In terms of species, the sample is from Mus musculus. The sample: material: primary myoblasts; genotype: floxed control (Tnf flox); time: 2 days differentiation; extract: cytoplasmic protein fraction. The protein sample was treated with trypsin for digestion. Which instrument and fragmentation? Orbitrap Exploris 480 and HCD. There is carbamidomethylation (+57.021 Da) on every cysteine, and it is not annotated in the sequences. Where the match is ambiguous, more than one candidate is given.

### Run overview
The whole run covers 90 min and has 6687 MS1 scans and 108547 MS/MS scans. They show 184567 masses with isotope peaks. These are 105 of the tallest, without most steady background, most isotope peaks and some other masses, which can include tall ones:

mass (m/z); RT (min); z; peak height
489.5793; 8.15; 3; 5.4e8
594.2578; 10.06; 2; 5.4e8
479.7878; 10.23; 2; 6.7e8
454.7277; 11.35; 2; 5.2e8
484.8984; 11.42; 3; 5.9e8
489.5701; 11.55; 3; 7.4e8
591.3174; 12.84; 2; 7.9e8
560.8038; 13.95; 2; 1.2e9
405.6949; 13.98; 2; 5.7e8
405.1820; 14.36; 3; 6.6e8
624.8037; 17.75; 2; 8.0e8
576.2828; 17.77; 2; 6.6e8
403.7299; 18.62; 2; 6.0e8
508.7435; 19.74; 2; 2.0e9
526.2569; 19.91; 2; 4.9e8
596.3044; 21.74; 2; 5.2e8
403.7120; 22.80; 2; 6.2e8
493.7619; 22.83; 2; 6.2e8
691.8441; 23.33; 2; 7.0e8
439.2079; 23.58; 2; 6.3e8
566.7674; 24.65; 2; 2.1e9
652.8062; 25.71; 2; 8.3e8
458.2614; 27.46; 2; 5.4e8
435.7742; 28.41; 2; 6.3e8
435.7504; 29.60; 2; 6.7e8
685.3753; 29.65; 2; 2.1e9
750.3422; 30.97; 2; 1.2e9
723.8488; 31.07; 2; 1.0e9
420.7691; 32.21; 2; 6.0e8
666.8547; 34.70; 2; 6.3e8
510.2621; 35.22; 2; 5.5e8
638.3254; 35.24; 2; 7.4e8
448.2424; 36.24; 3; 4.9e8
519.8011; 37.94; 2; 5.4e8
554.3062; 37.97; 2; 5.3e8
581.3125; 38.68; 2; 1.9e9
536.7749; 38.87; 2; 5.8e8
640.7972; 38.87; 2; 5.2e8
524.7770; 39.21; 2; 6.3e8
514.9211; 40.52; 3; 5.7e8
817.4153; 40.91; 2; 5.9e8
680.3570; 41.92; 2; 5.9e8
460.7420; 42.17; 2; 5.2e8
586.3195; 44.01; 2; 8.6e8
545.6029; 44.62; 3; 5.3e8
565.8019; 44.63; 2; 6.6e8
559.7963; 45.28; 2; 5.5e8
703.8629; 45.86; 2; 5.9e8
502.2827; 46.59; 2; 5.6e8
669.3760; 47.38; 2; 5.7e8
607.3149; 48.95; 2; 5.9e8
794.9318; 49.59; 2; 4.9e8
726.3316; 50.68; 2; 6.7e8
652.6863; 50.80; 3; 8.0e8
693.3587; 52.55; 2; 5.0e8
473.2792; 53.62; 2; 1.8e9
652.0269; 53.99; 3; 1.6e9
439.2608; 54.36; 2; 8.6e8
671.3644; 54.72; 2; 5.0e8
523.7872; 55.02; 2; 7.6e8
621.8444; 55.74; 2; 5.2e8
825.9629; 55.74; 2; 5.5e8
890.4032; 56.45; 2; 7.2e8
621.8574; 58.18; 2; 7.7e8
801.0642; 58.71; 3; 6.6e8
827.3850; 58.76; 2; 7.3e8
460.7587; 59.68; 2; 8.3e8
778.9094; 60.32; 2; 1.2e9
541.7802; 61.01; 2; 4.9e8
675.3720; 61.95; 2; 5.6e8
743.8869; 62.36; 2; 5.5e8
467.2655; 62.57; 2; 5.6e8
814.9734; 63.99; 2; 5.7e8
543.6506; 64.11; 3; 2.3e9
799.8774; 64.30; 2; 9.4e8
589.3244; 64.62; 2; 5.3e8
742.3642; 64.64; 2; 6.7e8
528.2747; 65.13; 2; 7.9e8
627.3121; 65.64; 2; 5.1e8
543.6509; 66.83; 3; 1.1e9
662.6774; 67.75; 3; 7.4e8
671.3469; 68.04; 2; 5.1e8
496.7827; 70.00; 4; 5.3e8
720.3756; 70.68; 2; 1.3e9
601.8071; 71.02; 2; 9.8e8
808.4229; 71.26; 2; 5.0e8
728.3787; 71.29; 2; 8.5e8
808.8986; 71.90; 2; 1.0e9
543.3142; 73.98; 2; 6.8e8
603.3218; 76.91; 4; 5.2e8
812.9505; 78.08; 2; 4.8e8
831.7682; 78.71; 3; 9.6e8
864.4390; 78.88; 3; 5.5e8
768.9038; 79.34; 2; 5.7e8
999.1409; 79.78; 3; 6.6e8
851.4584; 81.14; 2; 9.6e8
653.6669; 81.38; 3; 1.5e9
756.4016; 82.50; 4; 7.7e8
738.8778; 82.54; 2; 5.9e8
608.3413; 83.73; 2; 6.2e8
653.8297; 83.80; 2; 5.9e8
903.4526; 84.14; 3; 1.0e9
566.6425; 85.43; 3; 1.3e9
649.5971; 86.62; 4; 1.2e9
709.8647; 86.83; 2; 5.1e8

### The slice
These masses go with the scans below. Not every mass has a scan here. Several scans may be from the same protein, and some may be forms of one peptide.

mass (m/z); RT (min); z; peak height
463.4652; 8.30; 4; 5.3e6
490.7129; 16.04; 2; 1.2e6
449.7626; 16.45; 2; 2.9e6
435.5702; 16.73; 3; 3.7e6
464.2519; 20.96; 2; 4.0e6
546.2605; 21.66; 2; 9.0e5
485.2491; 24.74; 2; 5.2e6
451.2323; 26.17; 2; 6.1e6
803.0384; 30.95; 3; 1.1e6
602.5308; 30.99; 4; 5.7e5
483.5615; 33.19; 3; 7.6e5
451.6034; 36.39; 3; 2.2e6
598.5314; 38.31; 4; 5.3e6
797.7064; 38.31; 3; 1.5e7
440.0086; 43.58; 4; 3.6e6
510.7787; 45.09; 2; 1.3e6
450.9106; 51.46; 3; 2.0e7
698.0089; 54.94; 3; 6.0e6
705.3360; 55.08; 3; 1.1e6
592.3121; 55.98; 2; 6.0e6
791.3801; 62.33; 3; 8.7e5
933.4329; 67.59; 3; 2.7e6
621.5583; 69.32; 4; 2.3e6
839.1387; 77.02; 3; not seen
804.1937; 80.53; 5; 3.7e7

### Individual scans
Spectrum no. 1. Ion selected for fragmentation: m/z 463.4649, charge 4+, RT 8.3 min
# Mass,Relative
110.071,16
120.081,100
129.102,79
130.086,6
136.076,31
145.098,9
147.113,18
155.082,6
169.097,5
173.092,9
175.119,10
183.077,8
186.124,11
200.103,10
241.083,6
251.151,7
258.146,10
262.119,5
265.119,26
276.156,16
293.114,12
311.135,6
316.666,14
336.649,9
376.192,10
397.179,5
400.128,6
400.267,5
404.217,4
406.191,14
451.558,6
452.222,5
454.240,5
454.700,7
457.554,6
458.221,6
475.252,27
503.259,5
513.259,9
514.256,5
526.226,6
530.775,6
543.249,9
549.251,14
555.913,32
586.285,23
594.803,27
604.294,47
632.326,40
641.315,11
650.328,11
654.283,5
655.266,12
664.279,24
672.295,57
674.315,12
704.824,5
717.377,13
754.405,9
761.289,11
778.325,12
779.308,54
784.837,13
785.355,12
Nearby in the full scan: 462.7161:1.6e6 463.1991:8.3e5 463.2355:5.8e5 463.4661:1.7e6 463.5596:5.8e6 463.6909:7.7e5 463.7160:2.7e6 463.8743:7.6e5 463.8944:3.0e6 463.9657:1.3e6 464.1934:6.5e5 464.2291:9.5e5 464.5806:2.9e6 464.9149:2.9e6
Candidate: GKPCEDHCILQHSNR, 90%
Protein: Protein Abitram (Abitram, Q80ZQ9)
Interpreted peaks:
110.071: imm(H)
169.097: b2-17
175.119: y1
186.124: b2
376.192: y3
513.259: y4
514.256: y8^2
555.913: y13^3
641.315: y5
704.824: y11^2
754.405: y6
784.837: y12^2

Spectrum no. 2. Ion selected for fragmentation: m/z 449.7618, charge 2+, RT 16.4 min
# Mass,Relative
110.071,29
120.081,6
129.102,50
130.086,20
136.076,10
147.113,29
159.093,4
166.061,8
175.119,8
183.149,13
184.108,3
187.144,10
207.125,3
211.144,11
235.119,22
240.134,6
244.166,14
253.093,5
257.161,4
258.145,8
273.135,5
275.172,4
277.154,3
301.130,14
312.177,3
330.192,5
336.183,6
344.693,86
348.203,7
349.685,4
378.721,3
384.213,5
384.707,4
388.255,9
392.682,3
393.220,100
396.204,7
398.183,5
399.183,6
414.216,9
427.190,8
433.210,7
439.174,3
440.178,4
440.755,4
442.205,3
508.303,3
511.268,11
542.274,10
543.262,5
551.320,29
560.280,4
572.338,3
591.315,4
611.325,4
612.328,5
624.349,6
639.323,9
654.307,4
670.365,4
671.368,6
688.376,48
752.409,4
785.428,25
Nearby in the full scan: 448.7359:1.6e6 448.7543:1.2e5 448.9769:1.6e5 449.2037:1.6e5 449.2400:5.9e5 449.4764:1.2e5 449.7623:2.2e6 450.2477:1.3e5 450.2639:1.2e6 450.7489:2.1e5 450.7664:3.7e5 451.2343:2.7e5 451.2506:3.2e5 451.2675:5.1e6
Candidate: LPHYLQK, 99%
Protein: CTP synthase 1 (Ctps1, P70698)
Interpreted peaks:
110.071: imm(H)
129.102: y1-18
130.086: y1-17
136.076: imm(Y)
147.113: y1
183.149: a2
207.125: int(PH-28)
211.144: b2
235.119: int(PH)
257.161: y2-18
258.145: y2-17
273.135: int(HY-28)
275.172: y2
277.154: int(YL)
301.130: int(HY)
330.192: b3-18
336.183: y5-17^2
344.693: y5^2
348.203: b3
384.707: y6-17^2
388.255: y3
393.220: y6^2
398.183: int(PHY)
414.216: int(HYL)
440.755: parent-18^2
511.268: b4
542.274: int(HYLQ)
551.320: y4
624.349: b5
639.323: int(PHYLQ)
688.376: y5
752.409: b6
785.428: y6

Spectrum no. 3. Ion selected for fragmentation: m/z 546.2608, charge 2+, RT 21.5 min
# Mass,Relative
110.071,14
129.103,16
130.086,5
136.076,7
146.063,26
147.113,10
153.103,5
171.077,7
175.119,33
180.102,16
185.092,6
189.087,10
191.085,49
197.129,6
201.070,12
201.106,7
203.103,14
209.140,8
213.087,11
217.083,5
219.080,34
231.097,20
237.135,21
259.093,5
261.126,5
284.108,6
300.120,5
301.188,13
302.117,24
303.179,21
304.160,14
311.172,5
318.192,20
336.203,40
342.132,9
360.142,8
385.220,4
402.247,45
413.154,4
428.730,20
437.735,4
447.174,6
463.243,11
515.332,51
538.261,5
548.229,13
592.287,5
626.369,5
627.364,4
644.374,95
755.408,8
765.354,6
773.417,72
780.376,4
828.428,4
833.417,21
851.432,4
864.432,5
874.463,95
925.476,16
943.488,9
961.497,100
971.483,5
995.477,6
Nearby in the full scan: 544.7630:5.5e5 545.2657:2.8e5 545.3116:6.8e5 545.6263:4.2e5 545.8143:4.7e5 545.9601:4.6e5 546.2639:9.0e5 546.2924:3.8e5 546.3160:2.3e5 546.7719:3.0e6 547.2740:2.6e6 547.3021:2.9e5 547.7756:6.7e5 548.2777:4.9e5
Candidate: unassigned
Seems to contain ions of: MSTEEIVQR, charge 2, m/z 546.77; its peaks: y1 175.119, b2 219.080, y2 303.179, y3 402.247, y4 515.332, y5 644.374, y6 773.417, y7 874.463, y8 961.497

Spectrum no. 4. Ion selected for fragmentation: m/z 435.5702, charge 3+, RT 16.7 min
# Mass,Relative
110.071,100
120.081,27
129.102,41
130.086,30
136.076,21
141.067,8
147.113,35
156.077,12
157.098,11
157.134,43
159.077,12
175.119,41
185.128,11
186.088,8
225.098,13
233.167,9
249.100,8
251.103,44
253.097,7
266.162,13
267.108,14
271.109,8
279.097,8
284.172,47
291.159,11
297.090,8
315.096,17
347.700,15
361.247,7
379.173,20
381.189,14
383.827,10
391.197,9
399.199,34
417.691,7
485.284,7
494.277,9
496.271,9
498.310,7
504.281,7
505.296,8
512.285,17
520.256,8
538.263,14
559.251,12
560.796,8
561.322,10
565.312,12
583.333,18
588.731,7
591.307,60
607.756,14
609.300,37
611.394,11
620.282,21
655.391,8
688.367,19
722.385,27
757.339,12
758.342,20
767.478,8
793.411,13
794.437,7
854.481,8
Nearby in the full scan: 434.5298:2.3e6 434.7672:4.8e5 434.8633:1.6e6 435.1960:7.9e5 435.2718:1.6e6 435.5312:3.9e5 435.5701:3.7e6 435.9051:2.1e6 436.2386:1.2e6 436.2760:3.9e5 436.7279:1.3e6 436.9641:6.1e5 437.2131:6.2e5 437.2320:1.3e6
Candidate: ALEHSALAIN[+0.9840]HK, 99%
Protein: CTP synthase 1 (Ctps1, P70698) (or a close relative)
Interpreted peaks:
110.071: imm(H)
129.102: y1-18
130.086: y1-17
147.113: y1
157.134: a2
185.128: b2
266.162: y2-18
284.172: y2
381.189: y3-18
399.199: y3
494.277: y4-18
496.271: y9^2
512.285: y4
520.256: b5-18
538.263: b5
560.796: y10^2
609.300: b6
722.385: b7
854.481: y8

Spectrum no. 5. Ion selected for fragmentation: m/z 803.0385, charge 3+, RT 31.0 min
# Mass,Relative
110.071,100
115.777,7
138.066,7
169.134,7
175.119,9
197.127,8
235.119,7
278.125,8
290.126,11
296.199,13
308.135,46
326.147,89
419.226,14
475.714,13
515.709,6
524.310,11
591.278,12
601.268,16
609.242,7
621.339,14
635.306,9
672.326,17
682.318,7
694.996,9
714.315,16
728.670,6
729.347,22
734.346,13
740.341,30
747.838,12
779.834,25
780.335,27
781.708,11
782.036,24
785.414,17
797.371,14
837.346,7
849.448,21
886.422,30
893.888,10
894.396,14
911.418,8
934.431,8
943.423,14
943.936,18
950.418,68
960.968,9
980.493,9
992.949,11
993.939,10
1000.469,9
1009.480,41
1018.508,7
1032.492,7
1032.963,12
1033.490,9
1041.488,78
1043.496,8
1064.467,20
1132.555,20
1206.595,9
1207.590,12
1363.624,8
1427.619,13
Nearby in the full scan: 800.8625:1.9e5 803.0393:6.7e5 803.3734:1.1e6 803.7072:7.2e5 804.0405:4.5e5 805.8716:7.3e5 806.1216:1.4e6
Candidate: TSHPVVIDMPEHNPGQM[+15.9949]GGTMR, 85%; or TSHPVVIDMPEHNPGQMGGTM[+15.9949]R, 10%
Protein: CTP synthase 1 (Ctps1, P70698)
Interpreted peaks for the first candidate:
110.071: imm(H)
169.134: int(PV-28)
175.119: y1
197.127: int(PV)
235.119: int(HP)
296.199: int(PVV)
308.135: b3-18
326.147: b3
475.714: y9^2
524.310: int(PVVID)
601.268: y11^2
621.339: b6
672.326: b12^2
682.318: y13-64^2
714.315: y13^2
729.347: b13^2
740.341: y20^3
747.838: y14-64^2
779.834: y14^2
780.335: y14^2 M+1
781.708: parent-64^3
782.036: parent-64^3 M+1
797.371: parent-17^3
837.346: y15^2
849.448: b8
886.422: y9-64
893.888: y16^2
894.396: y16^2 M+1
934.431: y17-18^2
943.423: y17^2
943.936: b17^2
950.418: y9
980.493: b9
992.949: y18^2
1000.469: y10-64
1009.480: y19-64^2
1032.492: y19-18^2
1032.963: y19-17^2
1041.488: y19^2
1064.467: y10
1206.595: b11
1207.590: b11 M+1
1363.624: y13-64
1427.619: y13

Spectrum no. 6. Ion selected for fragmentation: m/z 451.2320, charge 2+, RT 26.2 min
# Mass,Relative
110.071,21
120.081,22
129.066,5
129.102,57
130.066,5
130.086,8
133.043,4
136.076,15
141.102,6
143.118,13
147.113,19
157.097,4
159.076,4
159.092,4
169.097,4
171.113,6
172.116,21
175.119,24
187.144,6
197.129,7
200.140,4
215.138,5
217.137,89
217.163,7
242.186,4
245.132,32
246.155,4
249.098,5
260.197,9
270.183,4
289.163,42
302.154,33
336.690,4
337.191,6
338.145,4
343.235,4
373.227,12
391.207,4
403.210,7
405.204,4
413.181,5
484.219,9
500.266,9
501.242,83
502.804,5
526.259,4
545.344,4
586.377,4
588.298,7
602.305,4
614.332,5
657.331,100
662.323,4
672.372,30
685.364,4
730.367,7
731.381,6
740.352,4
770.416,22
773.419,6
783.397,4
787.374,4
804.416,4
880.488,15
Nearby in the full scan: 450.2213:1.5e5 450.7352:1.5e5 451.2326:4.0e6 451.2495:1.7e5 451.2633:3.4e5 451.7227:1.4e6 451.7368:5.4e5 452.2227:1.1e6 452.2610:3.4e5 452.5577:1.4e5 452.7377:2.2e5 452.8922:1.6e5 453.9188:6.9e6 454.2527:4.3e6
Candidate: MLGVPDNR, 99%
Protein: Xanthine dehydrogenase/oxidase (Xdh, Q00519)
Interpreted peaks:
129.102: int(GV-28)
143.118: int(LG-28)
157.097: int(GV)
171.113: int(LG)
175.119: y1
197.129: int(VP)
217.137: a2
245.132: b2
270.183: int(LGV)
289.163: y2
302.154: b3
484.219: y4-17
501.242: y4
657.331: y6
770.416: y7

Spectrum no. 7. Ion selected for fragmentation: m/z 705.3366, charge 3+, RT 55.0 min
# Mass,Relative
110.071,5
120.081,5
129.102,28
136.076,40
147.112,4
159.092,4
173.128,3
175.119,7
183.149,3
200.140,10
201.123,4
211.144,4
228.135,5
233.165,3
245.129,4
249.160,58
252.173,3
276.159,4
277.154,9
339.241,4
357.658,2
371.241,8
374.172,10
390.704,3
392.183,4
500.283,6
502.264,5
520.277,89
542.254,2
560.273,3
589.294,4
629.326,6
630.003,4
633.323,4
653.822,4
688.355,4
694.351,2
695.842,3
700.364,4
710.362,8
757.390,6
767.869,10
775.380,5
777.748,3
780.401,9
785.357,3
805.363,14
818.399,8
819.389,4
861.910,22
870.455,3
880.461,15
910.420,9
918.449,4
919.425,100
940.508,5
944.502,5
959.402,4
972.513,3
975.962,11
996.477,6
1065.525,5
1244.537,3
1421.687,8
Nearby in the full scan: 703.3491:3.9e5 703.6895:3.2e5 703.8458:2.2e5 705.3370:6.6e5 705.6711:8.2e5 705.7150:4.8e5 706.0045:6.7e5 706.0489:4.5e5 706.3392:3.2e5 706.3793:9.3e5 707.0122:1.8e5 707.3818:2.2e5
Candidate: YIDSTDLEPSTLQEEPVR, carrying a sodium ion in place of a proton (+21.982 Da) at an undetermined site, 90%
Protein: CTP synthase 1 (Ctps1, P70698)
Interpreted peaks:
136.076: imm(Y)
175.119: y1
249.160: a2
277.154: b2
371.241: y3
374.172: b3-18
392.183: b3
500.283: y4
629.326: y5
653.822: y11^2
710.362: y12^2
757.390: y6
767.869: y13^2
818.399: y14^2
861.910: y15^2
870.455: y7
910.420: y16-18^2
919.425: y16^2
959.402: b8
975.962: y17^2
1244.537: b11

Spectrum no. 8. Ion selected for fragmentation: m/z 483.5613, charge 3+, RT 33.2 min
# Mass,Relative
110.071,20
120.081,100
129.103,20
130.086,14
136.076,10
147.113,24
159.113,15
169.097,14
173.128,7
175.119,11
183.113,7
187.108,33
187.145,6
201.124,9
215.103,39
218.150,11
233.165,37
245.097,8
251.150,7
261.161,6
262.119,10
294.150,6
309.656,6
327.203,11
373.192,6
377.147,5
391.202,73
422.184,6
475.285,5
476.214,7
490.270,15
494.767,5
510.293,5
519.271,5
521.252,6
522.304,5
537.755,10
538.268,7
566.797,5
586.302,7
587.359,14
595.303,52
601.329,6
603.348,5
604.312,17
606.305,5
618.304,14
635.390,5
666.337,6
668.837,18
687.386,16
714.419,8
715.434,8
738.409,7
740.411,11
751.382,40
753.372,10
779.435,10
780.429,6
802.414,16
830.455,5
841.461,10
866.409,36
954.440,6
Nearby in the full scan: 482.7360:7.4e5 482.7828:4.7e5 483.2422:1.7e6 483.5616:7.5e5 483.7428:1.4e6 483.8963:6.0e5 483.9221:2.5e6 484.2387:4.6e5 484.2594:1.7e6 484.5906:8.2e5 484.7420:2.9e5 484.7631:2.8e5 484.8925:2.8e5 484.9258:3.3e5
Candidate: MDKPPDFPVSCR, 90%
Protein: Katanin p60 ATPase-containing subunit A-like 1 (Katnal1, Q8K0T4)
Interpreted peaks:
120.081: imm(F)
175.119: y1
309.656: y5^2
422.184: y3
521.252: y4
537.755: y9^2
618.304: y5
Probable second peptide in the scan: VDFNVPM[+15.9949]K, charge 2, m/z 483.24; its peaks: y1 147.113, b2 215.103, y2 294.150, y3 391.202, b4 476.214, y4 490.270, y5 604.312, y6 751.382, y7 866.409

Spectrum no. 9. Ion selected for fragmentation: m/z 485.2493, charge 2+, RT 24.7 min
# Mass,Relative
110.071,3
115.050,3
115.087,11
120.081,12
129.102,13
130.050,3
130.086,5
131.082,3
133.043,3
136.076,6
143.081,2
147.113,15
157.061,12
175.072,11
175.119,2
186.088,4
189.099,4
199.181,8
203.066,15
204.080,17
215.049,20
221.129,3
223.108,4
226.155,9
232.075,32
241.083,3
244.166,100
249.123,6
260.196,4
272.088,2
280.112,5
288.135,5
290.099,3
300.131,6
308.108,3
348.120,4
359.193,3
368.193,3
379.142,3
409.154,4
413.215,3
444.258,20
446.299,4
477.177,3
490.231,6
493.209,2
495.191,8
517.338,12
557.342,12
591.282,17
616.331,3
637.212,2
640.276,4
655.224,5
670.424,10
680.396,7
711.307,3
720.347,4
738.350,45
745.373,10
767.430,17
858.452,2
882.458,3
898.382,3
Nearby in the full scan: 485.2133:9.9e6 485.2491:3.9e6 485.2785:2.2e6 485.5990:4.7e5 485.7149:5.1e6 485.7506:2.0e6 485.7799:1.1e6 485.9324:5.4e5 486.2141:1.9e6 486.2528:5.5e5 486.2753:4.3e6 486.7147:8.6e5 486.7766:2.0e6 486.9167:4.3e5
Candidate: SDSYASVIK, 99%
Protein: CTP synthase 1 (Ctps1, P70698)
Interpreted peaks:
129.102: y1-18
130.086: y1-17
136.076: imm(Y)
147.113: y1
175.072: a2
203.066: b2
260.196: y2
272.088: b3-18
290.099: b3
446.299: y4
517.338: y5
680.396: y6
767.430: y7
882.458: y8

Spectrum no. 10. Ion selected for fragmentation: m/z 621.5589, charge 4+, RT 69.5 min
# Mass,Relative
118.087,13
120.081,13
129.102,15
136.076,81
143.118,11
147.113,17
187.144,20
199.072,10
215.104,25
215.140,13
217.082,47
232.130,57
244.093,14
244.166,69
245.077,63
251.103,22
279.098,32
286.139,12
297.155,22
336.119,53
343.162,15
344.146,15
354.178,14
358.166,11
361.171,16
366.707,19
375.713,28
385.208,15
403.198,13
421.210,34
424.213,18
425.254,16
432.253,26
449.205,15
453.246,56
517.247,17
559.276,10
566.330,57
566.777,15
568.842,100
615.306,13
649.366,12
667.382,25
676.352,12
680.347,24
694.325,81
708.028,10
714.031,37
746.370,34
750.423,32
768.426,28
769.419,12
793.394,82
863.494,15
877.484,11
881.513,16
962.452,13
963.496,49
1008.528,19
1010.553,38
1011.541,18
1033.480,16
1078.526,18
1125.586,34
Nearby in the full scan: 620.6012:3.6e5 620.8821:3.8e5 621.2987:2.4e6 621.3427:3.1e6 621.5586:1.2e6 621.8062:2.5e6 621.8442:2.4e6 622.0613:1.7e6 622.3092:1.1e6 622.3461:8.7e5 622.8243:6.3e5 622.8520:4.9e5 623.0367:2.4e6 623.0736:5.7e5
Candidate: DEVTCVGHIIGAVVADTPEHAHR, 90%
Protein: Xanthine dehydrogenase/oxidase (Xdh, Q00519)
Interpreted peaks:
217.082: a2
245.077: b2
344.146: b3
424.213: y7^2
517.247: y9^2
566.777: y10^2
680.347: y13^2
714.031: y20^3
746.370: y6
962.452: y8
1033.480: y9
Probable second peptide in the scan: YDGLVGMFDPK, charge 2, m/z 621.30; its peaks: y1 147.113, y2 244.166, b2 279.098, b3 336.119, b4 449.205, y6 694.325, y7 793.394, y9 963.496, y10 1078.526

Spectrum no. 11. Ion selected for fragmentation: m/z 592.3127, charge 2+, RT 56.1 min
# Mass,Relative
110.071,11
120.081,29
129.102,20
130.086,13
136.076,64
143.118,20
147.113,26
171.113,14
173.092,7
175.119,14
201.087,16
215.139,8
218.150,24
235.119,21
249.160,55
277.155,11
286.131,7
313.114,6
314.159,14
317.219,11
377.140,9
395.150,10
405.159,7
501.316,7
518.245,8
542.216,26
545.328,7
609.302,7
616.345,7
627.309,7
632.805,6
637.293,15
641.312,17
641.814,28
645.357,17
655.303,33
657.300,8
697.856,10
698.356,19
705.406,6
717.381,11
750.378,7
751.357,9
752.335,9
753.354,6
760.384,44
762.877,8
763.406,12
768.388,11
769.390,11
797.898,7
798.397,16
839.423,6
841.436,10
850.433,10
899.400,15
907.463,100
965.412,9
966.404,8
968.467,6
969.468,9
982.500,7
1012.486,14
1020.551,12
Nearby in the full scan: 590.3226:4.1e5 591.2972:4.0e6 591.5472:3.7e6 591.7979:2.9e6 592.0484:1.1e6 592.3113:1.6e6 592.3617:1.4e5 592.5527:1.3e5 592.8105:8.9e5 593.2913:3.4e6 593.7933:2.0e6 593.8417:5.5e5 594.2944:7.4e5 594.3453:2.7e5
Candidate: YLGSFDNIVR, 99%
Protein: 3-ketodihydrosphingosine reductase (Kdsr, Q6GV12)
Interpreted peaks:
120.081: imm(F)
136.076: imm(Y)
175.119: y1
249.160: a2
277.155: b2
501.316: y4
616.345: y5
763.406: y6
850.433: y7
907.463: y8
1020.551: y9

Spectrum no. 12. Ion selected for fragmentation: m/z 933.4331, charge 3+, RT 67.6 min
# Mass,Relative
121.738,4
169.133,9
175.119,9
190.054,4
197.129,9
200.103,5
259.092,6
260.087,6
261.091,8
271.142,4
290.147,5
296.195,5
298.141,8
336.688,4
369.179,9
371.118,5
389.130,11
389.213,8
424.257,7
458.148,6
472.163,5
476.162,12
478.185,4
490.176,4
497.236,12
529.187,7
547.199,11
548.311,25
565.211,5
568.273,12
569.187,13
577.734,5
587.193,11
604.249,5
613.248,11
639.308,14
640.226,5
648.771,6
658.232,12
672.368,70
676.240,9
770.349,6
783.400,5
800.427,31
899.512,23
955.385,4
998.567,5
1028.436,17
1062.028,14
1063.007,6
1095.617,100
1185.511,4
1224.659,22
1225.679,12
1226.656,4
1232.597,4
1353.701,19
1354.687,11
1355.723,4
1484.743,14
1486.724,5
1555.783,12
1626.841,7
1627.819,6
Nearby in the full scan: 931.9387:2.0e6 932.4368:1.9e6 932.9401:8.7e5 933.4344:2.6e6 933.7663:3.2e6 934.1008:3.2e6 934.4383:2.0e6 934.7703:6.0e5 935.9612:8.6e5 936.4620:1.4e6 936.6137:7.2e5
Candidate: unidentified

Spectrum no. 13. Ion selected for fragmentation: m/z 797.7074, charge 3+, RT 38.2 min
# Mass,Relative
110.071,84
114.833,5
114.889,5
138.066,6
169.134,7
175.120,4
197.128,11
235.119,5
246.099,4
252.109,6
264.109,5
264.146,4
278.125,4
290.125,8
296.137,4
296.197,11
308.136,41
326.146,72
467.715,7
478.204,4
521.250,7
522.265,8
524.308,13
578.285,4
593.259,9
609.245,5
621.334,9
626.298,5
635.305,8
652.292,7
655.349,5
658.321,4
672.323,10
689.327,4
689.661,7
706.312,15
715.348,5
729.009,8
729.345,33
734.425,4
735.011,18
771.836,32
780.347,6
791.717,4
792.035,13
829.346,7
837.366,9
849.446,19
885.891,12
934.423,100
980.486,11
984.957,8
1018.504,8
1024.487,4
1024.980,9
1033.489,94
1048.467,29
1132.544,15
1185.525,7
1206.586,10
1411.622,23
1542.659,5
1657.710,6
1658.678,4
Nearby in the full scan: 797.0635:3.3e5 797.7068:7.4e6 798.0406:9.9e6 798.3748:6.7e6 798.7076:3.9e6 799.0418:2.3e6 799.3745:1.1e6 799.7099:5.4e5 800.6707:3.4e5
Relative to scan 5, the neutral mass is about 15.99 Da lighter. Recurring here: that scan's b3, b6, b8, b9, b11, b12^2, b13^2 and y1. Moved by the same mass, divided by the ion's charge: scan 5's y9 to 934.423, y9^2 to 467.715, y10 to 1048.467, y11^2 to 593.259, y13 to 1411.622.
Candidate: TSHPVVIDMPEHNPGQMGGTMR, 99%
Protein: CTP synthase 1 (Ctps1, P70698)
Interpreted peaks:
110.071: imm(H)
169.134: int(PV-28)
175.120: y1
197.128: int(PV)
235.119: int(HP)
252.109: int(HN)
296.197: int(PVV)
308.136: b3-18
326.146: b3
467.715: y9^2
478.204: int(PEHN)
521.250: y5
522.265: b5
524.308: int(PVVID)
593.259: y11^2
621.334: b6
652.292: y6
655.349: int(PVVIDM)
672.323: b12^2
689.327: y19^3
689.661: y19^3 M+1
706.312: y13^2
729.345: b13^2
734.425: b7
735.011: y20^3
771.836: y14^2
780.347: y7
792.035: parent-17^3
829.346: y15^2
837.366: y8
849.446: b8
885.891: y16^2
934.423: y9
980.486: b9
984.957: y18^2
1024.487: y19-18^2
1024.980: y19-17^2
1033.489: y19^2
1048.467: y10
1185.525: y11
1206.586: b11
1411.622: y13
1542.659: y14

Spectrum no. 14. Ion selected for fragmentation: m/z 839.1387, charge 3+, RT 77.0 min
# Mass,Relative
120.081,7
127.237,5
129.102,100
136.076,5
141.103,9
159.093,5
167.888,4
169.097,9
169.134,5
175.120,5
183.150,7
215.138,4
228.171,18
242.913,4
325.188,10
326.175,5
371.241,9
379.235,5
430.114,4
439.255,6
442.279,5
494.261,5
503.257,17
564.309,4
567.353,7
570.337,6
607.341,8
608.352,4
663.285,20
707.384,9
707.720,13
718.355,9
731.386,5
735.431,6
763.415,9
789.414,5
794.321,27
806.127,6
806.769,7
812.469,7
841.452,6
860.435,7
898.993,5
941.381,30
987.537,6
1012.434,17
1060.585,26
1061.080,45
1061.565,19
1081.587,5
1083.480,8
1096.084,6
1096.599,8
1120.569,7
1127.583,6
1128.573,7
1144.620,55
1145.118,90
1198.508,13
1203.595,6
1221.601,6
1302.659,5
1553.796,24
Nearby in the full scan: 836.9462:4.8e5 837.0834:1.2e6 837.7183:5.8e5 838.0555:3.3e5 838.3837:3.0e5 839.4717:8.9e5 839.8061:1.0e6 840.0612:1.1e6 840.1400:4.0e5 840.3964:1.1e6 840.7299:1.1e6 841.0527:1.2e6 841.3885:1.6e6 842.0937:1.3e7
Candidate: VKPAPLDIKPLSEWEELQAPVR, 99%
Protein: GRB2-associated-binding protein 1 (Gab1, Q9QYY0)
Interpreted peaks:
159.093: imm(W)
175.120: y1
228.171: b2
326.175: int(PLD)
371.241: y3
379.235: b4-17
439.255: int(PLDI)
442.279: y4
494.261: int(PAPLD)
567.353: int(PLDIK)
570.337: y5
763.415: y20^3
812.469: y7
841.452: y14^2
1060.585: y18^2
1061.080: y18^2 M+1
1096.084: y19^2
1127.583: y9
1144.620: y20^2
1145.118: y20^2 M+1
1553.796: y13

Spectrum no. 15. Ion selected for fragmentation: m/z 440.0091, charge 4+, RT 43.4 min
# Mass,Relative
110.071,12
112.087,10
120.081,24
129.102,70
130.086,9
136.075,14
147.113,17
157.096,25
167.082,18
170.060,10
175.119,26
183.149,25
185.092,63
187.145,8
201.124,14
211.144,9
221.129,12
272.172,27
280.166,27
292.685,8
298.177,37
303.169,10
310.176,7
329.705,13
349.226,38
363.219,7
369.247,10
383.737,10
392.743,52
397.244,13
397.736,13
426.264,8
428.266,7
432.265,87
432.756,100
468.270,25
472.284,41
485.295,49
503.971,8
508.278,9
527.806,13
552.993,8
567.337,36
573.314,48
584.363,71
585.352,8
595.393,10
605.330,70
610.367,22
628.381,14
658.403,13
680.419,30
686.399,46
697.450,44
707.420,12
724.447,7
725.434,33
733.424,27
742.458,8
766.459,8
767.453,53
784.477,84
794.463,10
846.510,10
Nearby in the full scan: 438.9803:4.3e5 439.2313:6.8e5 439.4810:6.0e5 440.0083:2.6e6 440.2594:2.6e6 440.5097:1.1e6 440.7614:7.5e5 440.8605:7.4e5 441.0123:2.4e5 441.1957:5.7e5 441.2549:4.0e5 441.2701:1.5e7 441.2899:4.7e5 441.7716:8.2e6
Candidate: TFRPAIQPLKPPTYK, 99%
Protein: Small ribosomal subunit protein mS22 (Mrps22, Q9CXW2)
Interpreted peaks:
112.087: imm(R-17)
120.081: imm(F)
129.102: y1-18
130.086: y1-17
136.075: imm(Y)
147.113: y1
221.129: a2
303.169: y5^2
310.176: y2
472.284: y8^2
508.278: y4
527.806: y9-17^2
573.314: b5
605.330: y5
658.403: a6
686.399: b6
733.424: y6
846.510: y7

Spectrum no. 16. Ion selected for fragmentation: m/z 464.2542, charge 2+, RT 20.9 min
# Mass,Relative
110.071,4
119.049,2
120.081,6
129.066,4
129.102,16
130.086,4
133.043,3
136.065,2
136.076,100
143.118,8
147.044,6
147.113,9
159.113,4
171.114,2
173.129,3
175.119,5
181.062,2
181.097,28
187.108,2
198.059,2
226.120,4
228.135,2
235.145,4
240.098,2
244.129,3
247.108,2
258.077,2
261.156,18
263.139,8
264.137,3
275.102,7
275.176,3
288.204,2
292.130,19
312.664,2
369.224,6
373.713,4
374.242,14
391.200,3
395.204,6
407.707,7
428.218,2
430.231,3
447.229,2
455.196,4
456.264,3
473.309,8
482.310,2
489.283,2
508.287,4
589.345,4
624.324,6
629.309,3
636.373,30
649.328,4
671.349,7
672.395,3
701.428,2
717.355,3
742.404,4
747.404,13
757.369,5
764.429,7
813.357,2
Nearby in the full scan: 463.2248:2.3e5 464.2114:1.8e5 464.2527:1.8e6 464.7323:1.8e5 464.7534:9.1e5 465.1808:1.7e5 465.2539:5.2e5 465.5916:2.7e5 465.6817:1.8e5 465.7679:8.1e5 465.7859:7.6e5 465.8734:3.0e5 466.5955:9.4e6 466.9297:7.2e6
Candidate: YQYVINK, 90%
Protein: CTP synthase 1 (Ctps1, P70698)
Interpreted peaks:
129.102: y1-18
130.086: y1-17
136.076: imm(Y)
147.113: y1
228.135: int(IN)
235.145: int(YV-28)
244.129: y2-17
261.156: y2
263.139: int(YV)
264.137: a2
275.102: b2-17
292.130: b2
374.242: y3
391.200: int(QYV)
455.196: b3
473.309: y4
636.373: y5
747.404: y6-17
764.429: y6

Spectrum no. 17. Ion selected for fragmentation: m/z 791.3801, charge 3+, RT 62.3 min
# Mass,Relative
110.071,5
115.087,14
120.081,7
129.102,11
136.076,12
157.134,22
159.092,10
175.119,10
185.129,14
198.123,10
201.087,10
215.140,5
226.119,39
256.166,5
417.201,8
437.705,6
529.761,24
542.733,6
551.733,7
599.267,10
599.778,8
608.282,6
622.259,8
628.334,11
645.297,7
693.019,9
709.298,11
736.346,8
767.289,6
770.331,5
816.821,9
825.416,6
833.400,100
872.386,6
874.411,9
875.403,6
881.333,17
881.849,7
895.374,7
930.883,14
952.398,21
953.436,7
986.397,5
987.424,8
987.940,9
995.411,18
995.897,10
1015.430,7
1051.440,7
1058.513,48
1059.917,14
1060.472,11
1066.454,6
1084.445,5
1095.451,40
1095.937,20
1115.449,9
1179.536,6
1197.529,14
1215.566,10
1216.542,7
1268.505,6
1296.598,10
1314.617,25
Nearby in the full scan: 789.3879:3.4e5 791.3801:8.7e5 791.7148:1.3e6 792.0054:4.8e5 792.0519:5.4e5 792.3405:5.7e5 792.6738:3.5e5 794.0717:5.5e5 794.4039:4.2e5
Candidate: EN[+0.9840]FCNIHVSLVPQPSSTGEQK, 55%; or ENFCN[+0.9840]IHVSLVPQPSSTGEQK, 30%; or anything else, 15%
Protein: CTP synthase 1 (Ctps1, P70698)
Interpreted peaks for the first candidate:
110.071: imm(H)
120.081: imm(F)
129.102: y1-18
417.201: y8^2
529.761: y10^2
542.733: b9-18^2
551.733: b9^2
599.267: b10-18^2
608.282: b10^2
736.346: y7
833.400: y8
1015.430: b8
1058.513: y10
1084.445: b9-18
1197.529: b10-18
1296.598: b11-18
1314.617: b11

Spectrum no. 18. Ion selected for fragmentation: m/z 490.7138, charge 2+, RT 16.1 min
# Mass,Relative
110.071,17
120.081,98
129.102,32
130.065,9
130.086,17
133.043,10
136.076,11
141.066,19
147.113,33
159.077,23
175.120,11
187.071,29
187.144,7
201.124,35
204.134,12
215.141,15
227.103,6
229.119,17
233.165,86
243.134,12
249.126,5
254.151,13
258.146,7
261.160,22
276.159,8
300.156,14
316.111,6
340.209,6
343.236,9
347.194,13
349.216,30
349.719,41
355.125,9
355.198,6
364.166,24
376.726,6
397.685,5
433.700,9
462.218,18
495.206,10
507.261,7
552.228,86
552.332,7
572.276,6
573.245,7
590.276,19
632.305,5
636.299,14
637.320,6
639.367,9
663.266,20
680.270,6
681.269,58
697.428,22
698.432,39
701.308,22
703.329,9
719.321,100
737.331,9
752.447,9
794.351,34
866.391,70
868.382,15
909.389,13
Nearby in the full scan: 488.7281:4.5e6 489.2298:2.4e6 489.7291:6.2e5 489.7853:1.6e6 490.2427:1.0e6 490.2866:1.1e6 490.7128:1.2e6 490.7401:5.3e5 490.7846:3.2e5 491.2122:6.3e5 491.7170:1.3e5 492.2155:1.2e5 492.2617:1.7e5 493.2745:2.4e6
Candidate: ADLEGMCGK, 99%
Protein: Xanthine dehydrogenase/oxidase (Xdh, Q00519)
Interpreted peaks:
129.102: y1-18
130.086: y1-17
133.043: imm(C(cam))
147.113: y1
159.077: a2
187.071: b2
204.134: y2
300.156: b3
364.166: y3
397.685: y7^2
495.206: y4
552.228: y5
663.266: y6-18
681.269: y6
794.351: y7
909.389: y8
Probable second peptide in the scan: LFEQDAEK, charge 2, m/z 490.24; its peaks: b2 261.160, y3 347.194, y4 462.218, y5 590.276, y6 719.321, y7 866.391

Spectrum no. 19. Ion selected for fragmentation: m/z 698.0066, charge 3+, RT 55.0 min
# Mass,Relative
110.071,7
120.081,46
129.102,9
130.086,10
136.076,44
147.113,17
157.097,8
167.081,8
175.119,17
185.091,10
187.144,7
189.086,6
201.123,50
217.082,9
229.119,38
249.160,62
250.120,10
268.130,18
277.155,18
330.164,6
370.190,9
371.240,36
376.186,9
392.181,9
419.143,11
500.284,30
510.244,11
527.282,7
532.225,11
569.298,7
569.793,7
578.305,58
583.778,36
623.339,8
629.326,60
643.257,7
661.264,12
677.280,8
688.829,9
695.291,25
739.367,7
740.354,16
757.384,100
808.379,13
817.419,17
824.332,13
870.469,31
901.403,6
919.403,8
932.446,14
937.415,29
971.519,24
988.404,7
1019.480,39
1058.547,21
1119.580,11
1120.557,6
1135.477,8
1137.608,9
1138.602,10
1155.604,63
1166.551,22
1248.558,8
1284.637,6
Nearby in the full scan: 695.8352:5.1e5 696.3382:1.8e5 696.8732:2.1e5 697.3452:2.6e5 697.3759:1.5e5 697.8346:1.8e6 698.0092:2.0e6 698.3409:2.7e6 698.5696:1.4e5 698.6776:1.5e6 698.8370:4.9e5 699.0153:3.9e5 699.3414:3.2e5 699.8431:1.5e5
Relative to scan 7, the neutral mass is about 21.99 Da lighter. The peaks in common include scan 7's b2, b3, y1, y3, y4, y5, y6 and y7. Shifted by that mass: that scan's b8 to 937.415.
Candidate: YIDSTDLEPSTLQEEPVR, 99%
Protein: CTP synthase 1 (Ctps1, P70698)
Interpreted peaks:
136.076: imm(Y)
157.097: int(PS-28)
167.081: int(PS-18)
175.119: y1
185.091: int(PS)
189.086: int(ST)
217.082: int(TD)
249.160: a2
277.155: b2
330.164: int(TDL)
370.190: y6-18^2
371.240: y3
392.181: b3
419.143: int(DSTD)
500.284: y4
527.282: int(PSTLQ)
569.298: y10-18^2
569.793: y10-17^2
578.305: y10^2
629.326: y5
677.280: b6-18
695.291: b6
739.367: y6-18
740.354: y6-17
757.384: y6
808.379: b7
870.469: y7
919.403: b8-18
937.415: b8
971.519: y8
1058.547: y9
1155.604: y10
1284.637: y11
Probable second peptide in the scan: DLFSDGHSEFLK, charge 2, m/z 697.83; its peaks: y1 147.113, b2 229.119, b3 376.186, y5 623.339, y7 817.419, y8 932.446, b9 988.404, y9 1019.480, b10 1135.477, y10 1166.551, b11 1248.558

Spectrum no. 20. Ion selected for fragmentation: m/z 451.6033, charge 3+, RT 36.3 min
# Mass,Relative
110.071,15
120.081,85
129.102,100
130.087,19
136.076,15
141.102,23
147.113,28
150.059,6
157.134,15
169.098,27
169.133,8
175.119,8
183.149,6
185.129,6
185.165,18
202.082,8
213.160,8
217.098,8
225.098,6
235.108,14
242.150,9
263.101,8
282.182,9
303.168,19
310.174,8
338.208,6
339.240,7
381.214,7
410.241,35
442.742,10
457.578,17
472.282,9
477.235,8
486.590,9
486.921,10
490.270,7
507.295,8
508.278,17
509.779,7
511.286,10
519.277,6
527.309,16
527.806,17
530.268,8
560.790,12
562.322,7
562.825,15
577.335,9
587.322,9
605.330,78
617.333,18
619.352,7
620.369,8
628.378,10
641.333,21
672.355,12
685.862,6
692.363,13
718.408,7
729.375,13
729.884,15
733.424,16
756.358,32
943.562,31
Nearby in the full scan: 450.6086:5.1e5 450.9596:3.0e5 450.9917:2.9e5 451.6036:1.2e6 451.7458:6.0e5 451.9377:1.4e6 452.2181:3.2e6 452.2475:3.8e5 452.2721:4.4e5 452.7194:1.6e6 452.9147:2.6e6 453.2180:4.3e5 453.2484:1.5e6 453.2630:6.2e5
Relative to scan 15, this peptide measures about 404.22 Da lighter. Recurring here: scan 15's y1, y2, y4, y5, y5^2, y6 and y8^2. Moved by the same mass: scan 15's b5 to 169.098 (b2 here), b6 to 282.182 (b3 here).
Candidate: PAIQPLKPPTYK, 99%
Protein: Small ribosomal subunit protein mS22 (Mrps22, Q9CXW2)
Interpreted peaks:
129.102: y1-18
130.087: y1-17
136.076: imm(Y)
141.102: a2
147.113: y1
169.098: b2
282.182: b3
303.168: y5^2
310.174: y2
339.240: int(PLK)
410.241: b4
472.282: y8^2
490.270: b5-17
507.295: b5
508.278: y4
527.309: y9-18^2
527.806: y9-17^2
587.322: y5-18
605.330: y5
628.378: y11^2
733.424: y6
943.562: y8

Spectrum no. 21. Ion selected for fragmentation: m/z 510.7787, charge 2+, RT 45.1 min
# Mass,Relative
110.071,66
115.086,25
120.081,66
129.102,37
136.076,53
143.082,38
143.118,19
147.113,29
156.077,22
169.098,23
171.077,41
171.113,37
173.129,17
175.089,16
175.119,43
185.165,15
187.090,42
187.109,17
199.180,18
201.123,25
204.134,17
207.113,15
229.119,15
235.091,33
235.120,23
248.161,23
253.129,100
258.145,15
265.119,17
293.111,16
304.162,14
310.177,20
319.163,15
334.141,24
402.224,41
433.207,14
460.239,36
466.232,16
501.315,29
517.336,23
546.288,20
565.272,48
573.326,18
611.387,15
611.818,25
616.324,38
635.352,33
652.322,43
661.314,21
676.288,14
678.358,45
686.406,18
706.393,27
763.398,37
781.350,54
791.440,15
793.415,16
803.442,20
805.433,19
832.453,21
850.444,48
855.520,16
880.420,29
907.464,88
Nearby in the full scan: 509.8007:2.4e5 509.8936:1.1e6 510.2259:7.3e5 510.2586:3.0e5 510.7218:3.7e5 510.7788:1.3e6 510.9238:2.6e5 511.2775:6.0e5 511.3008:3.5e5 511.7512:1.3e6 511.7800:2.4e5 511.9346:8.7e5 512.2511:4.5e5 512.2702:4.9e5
Against scan 11, the neutral mass is about 163.07 Da lighter. Recurring here: that scan's y1, y4, y7 and y8.
Candidate: LGSFDNIVR, 99%
Protein: 3-ketodihydrosphingosine reductase (Kdsr, Q6GV12)
Interpreted peaks:
120.081: imm(F)
143.118: a2
171.113: b2
175.119: y1
258.145: b3
501.315: y4
850.444: y7
907.464: y8

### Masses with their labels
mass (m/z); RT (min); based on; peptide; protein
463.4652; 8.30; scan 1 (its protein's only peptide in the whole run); GKPCEDHCILQHSNR; Abitram (rests on one peptide)
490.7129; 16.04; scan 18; ADLEGMCGK; Xdh
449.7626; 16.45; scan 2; LPHYLQK; Ctps1
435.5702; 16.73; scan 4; ALEHSALAIN[+0.9840]HK; Ctps1 (or a close relative)
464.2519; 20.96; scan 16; YQYVINK; Ctps1
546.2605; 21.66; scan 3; unknown; -
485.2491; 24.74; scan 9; SDSYASVIK; Ctps1
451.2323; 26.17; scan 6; MLGVPDNR; Xdh
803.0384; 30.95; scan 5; TSHPVVIDMPEHNPGQM[+15.9949]GGTMR (site uncertain); Ctps1
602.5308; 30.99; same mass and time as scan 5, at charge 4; TSHPVVIDMPEHNPGQM[+15.9949]GGTMR (site uncertain); Ctps1
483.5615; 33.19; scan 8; MDKPPDFPVSCR; Katnal1
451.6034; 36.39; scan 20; PAIQPLKPPTYK; Mrps22
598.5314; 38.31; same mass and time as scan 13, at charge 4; TSHPVVIDMPEHNPGQMGGTMR; Ctps1
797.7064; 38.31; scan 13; TSHPVVIDMPEHNPGQMGGTMR; Ctps1
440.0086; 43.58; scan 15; TFRPAIQPLKPPTYK; Mrps22
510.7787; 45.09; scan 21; LGSFDNIVR; Kdsr
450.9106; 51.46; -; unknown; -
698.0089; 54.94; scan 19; YIDSTDLEPSTLQEEPVR; Ctps1
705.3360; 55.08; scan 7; YIDSTDLEPSTLQEEPVR plus a sodium ion in place of a proton (+21.982 Da), site not determined; Ctps1
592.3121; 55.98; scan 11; YLGSFDNIVR; Kdsr
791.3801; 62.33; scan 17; EN[+0.9840]FCNIHVSLVPQPSSTGEQK (site uncertain); Ctps1
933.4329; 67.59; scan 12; unknown; -
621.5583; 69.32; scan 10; DEVTCVGHIIGAVVADTPEHAHR; Xdh
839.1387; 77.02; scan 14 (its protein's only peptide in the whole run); VKPAPLDIKPLSEWEELQAPVR; Gab1 (rests on one peptide)
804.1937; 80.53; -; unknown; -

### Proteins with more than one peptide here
- Scans 2, 4, 5, 7, 9, 13, 16, 17 and 19: 7 peptides of CTP synthase 1 (Ctps1, P70698). These scans cover residues 94-100, 173-193, 311-331, 336-353, 428-449 and 551-557 of its 591 residues. 1 of the peptides could also come from a close relative.
- Scans 6, 10 and 18: 3 peptides of Xanthine dehydrogenase/oxidase (Xdh, Q00519). These scans cover residues 532-540, 661-683 and 782-789 of its 1335 residues.
- Scans 11 and 21: 2 peptides of 3-ketodihydrosphingosine reductase (Kdsr, Q6GV12). These scans cover residues 307-316 of its 332 residues.
- Scans 15 and 20: 2 peptides of Small ribosomal subunit protein mS22 (Mrps22, Q9CXW2). These scans cover residues 89-103 of its 359 residues.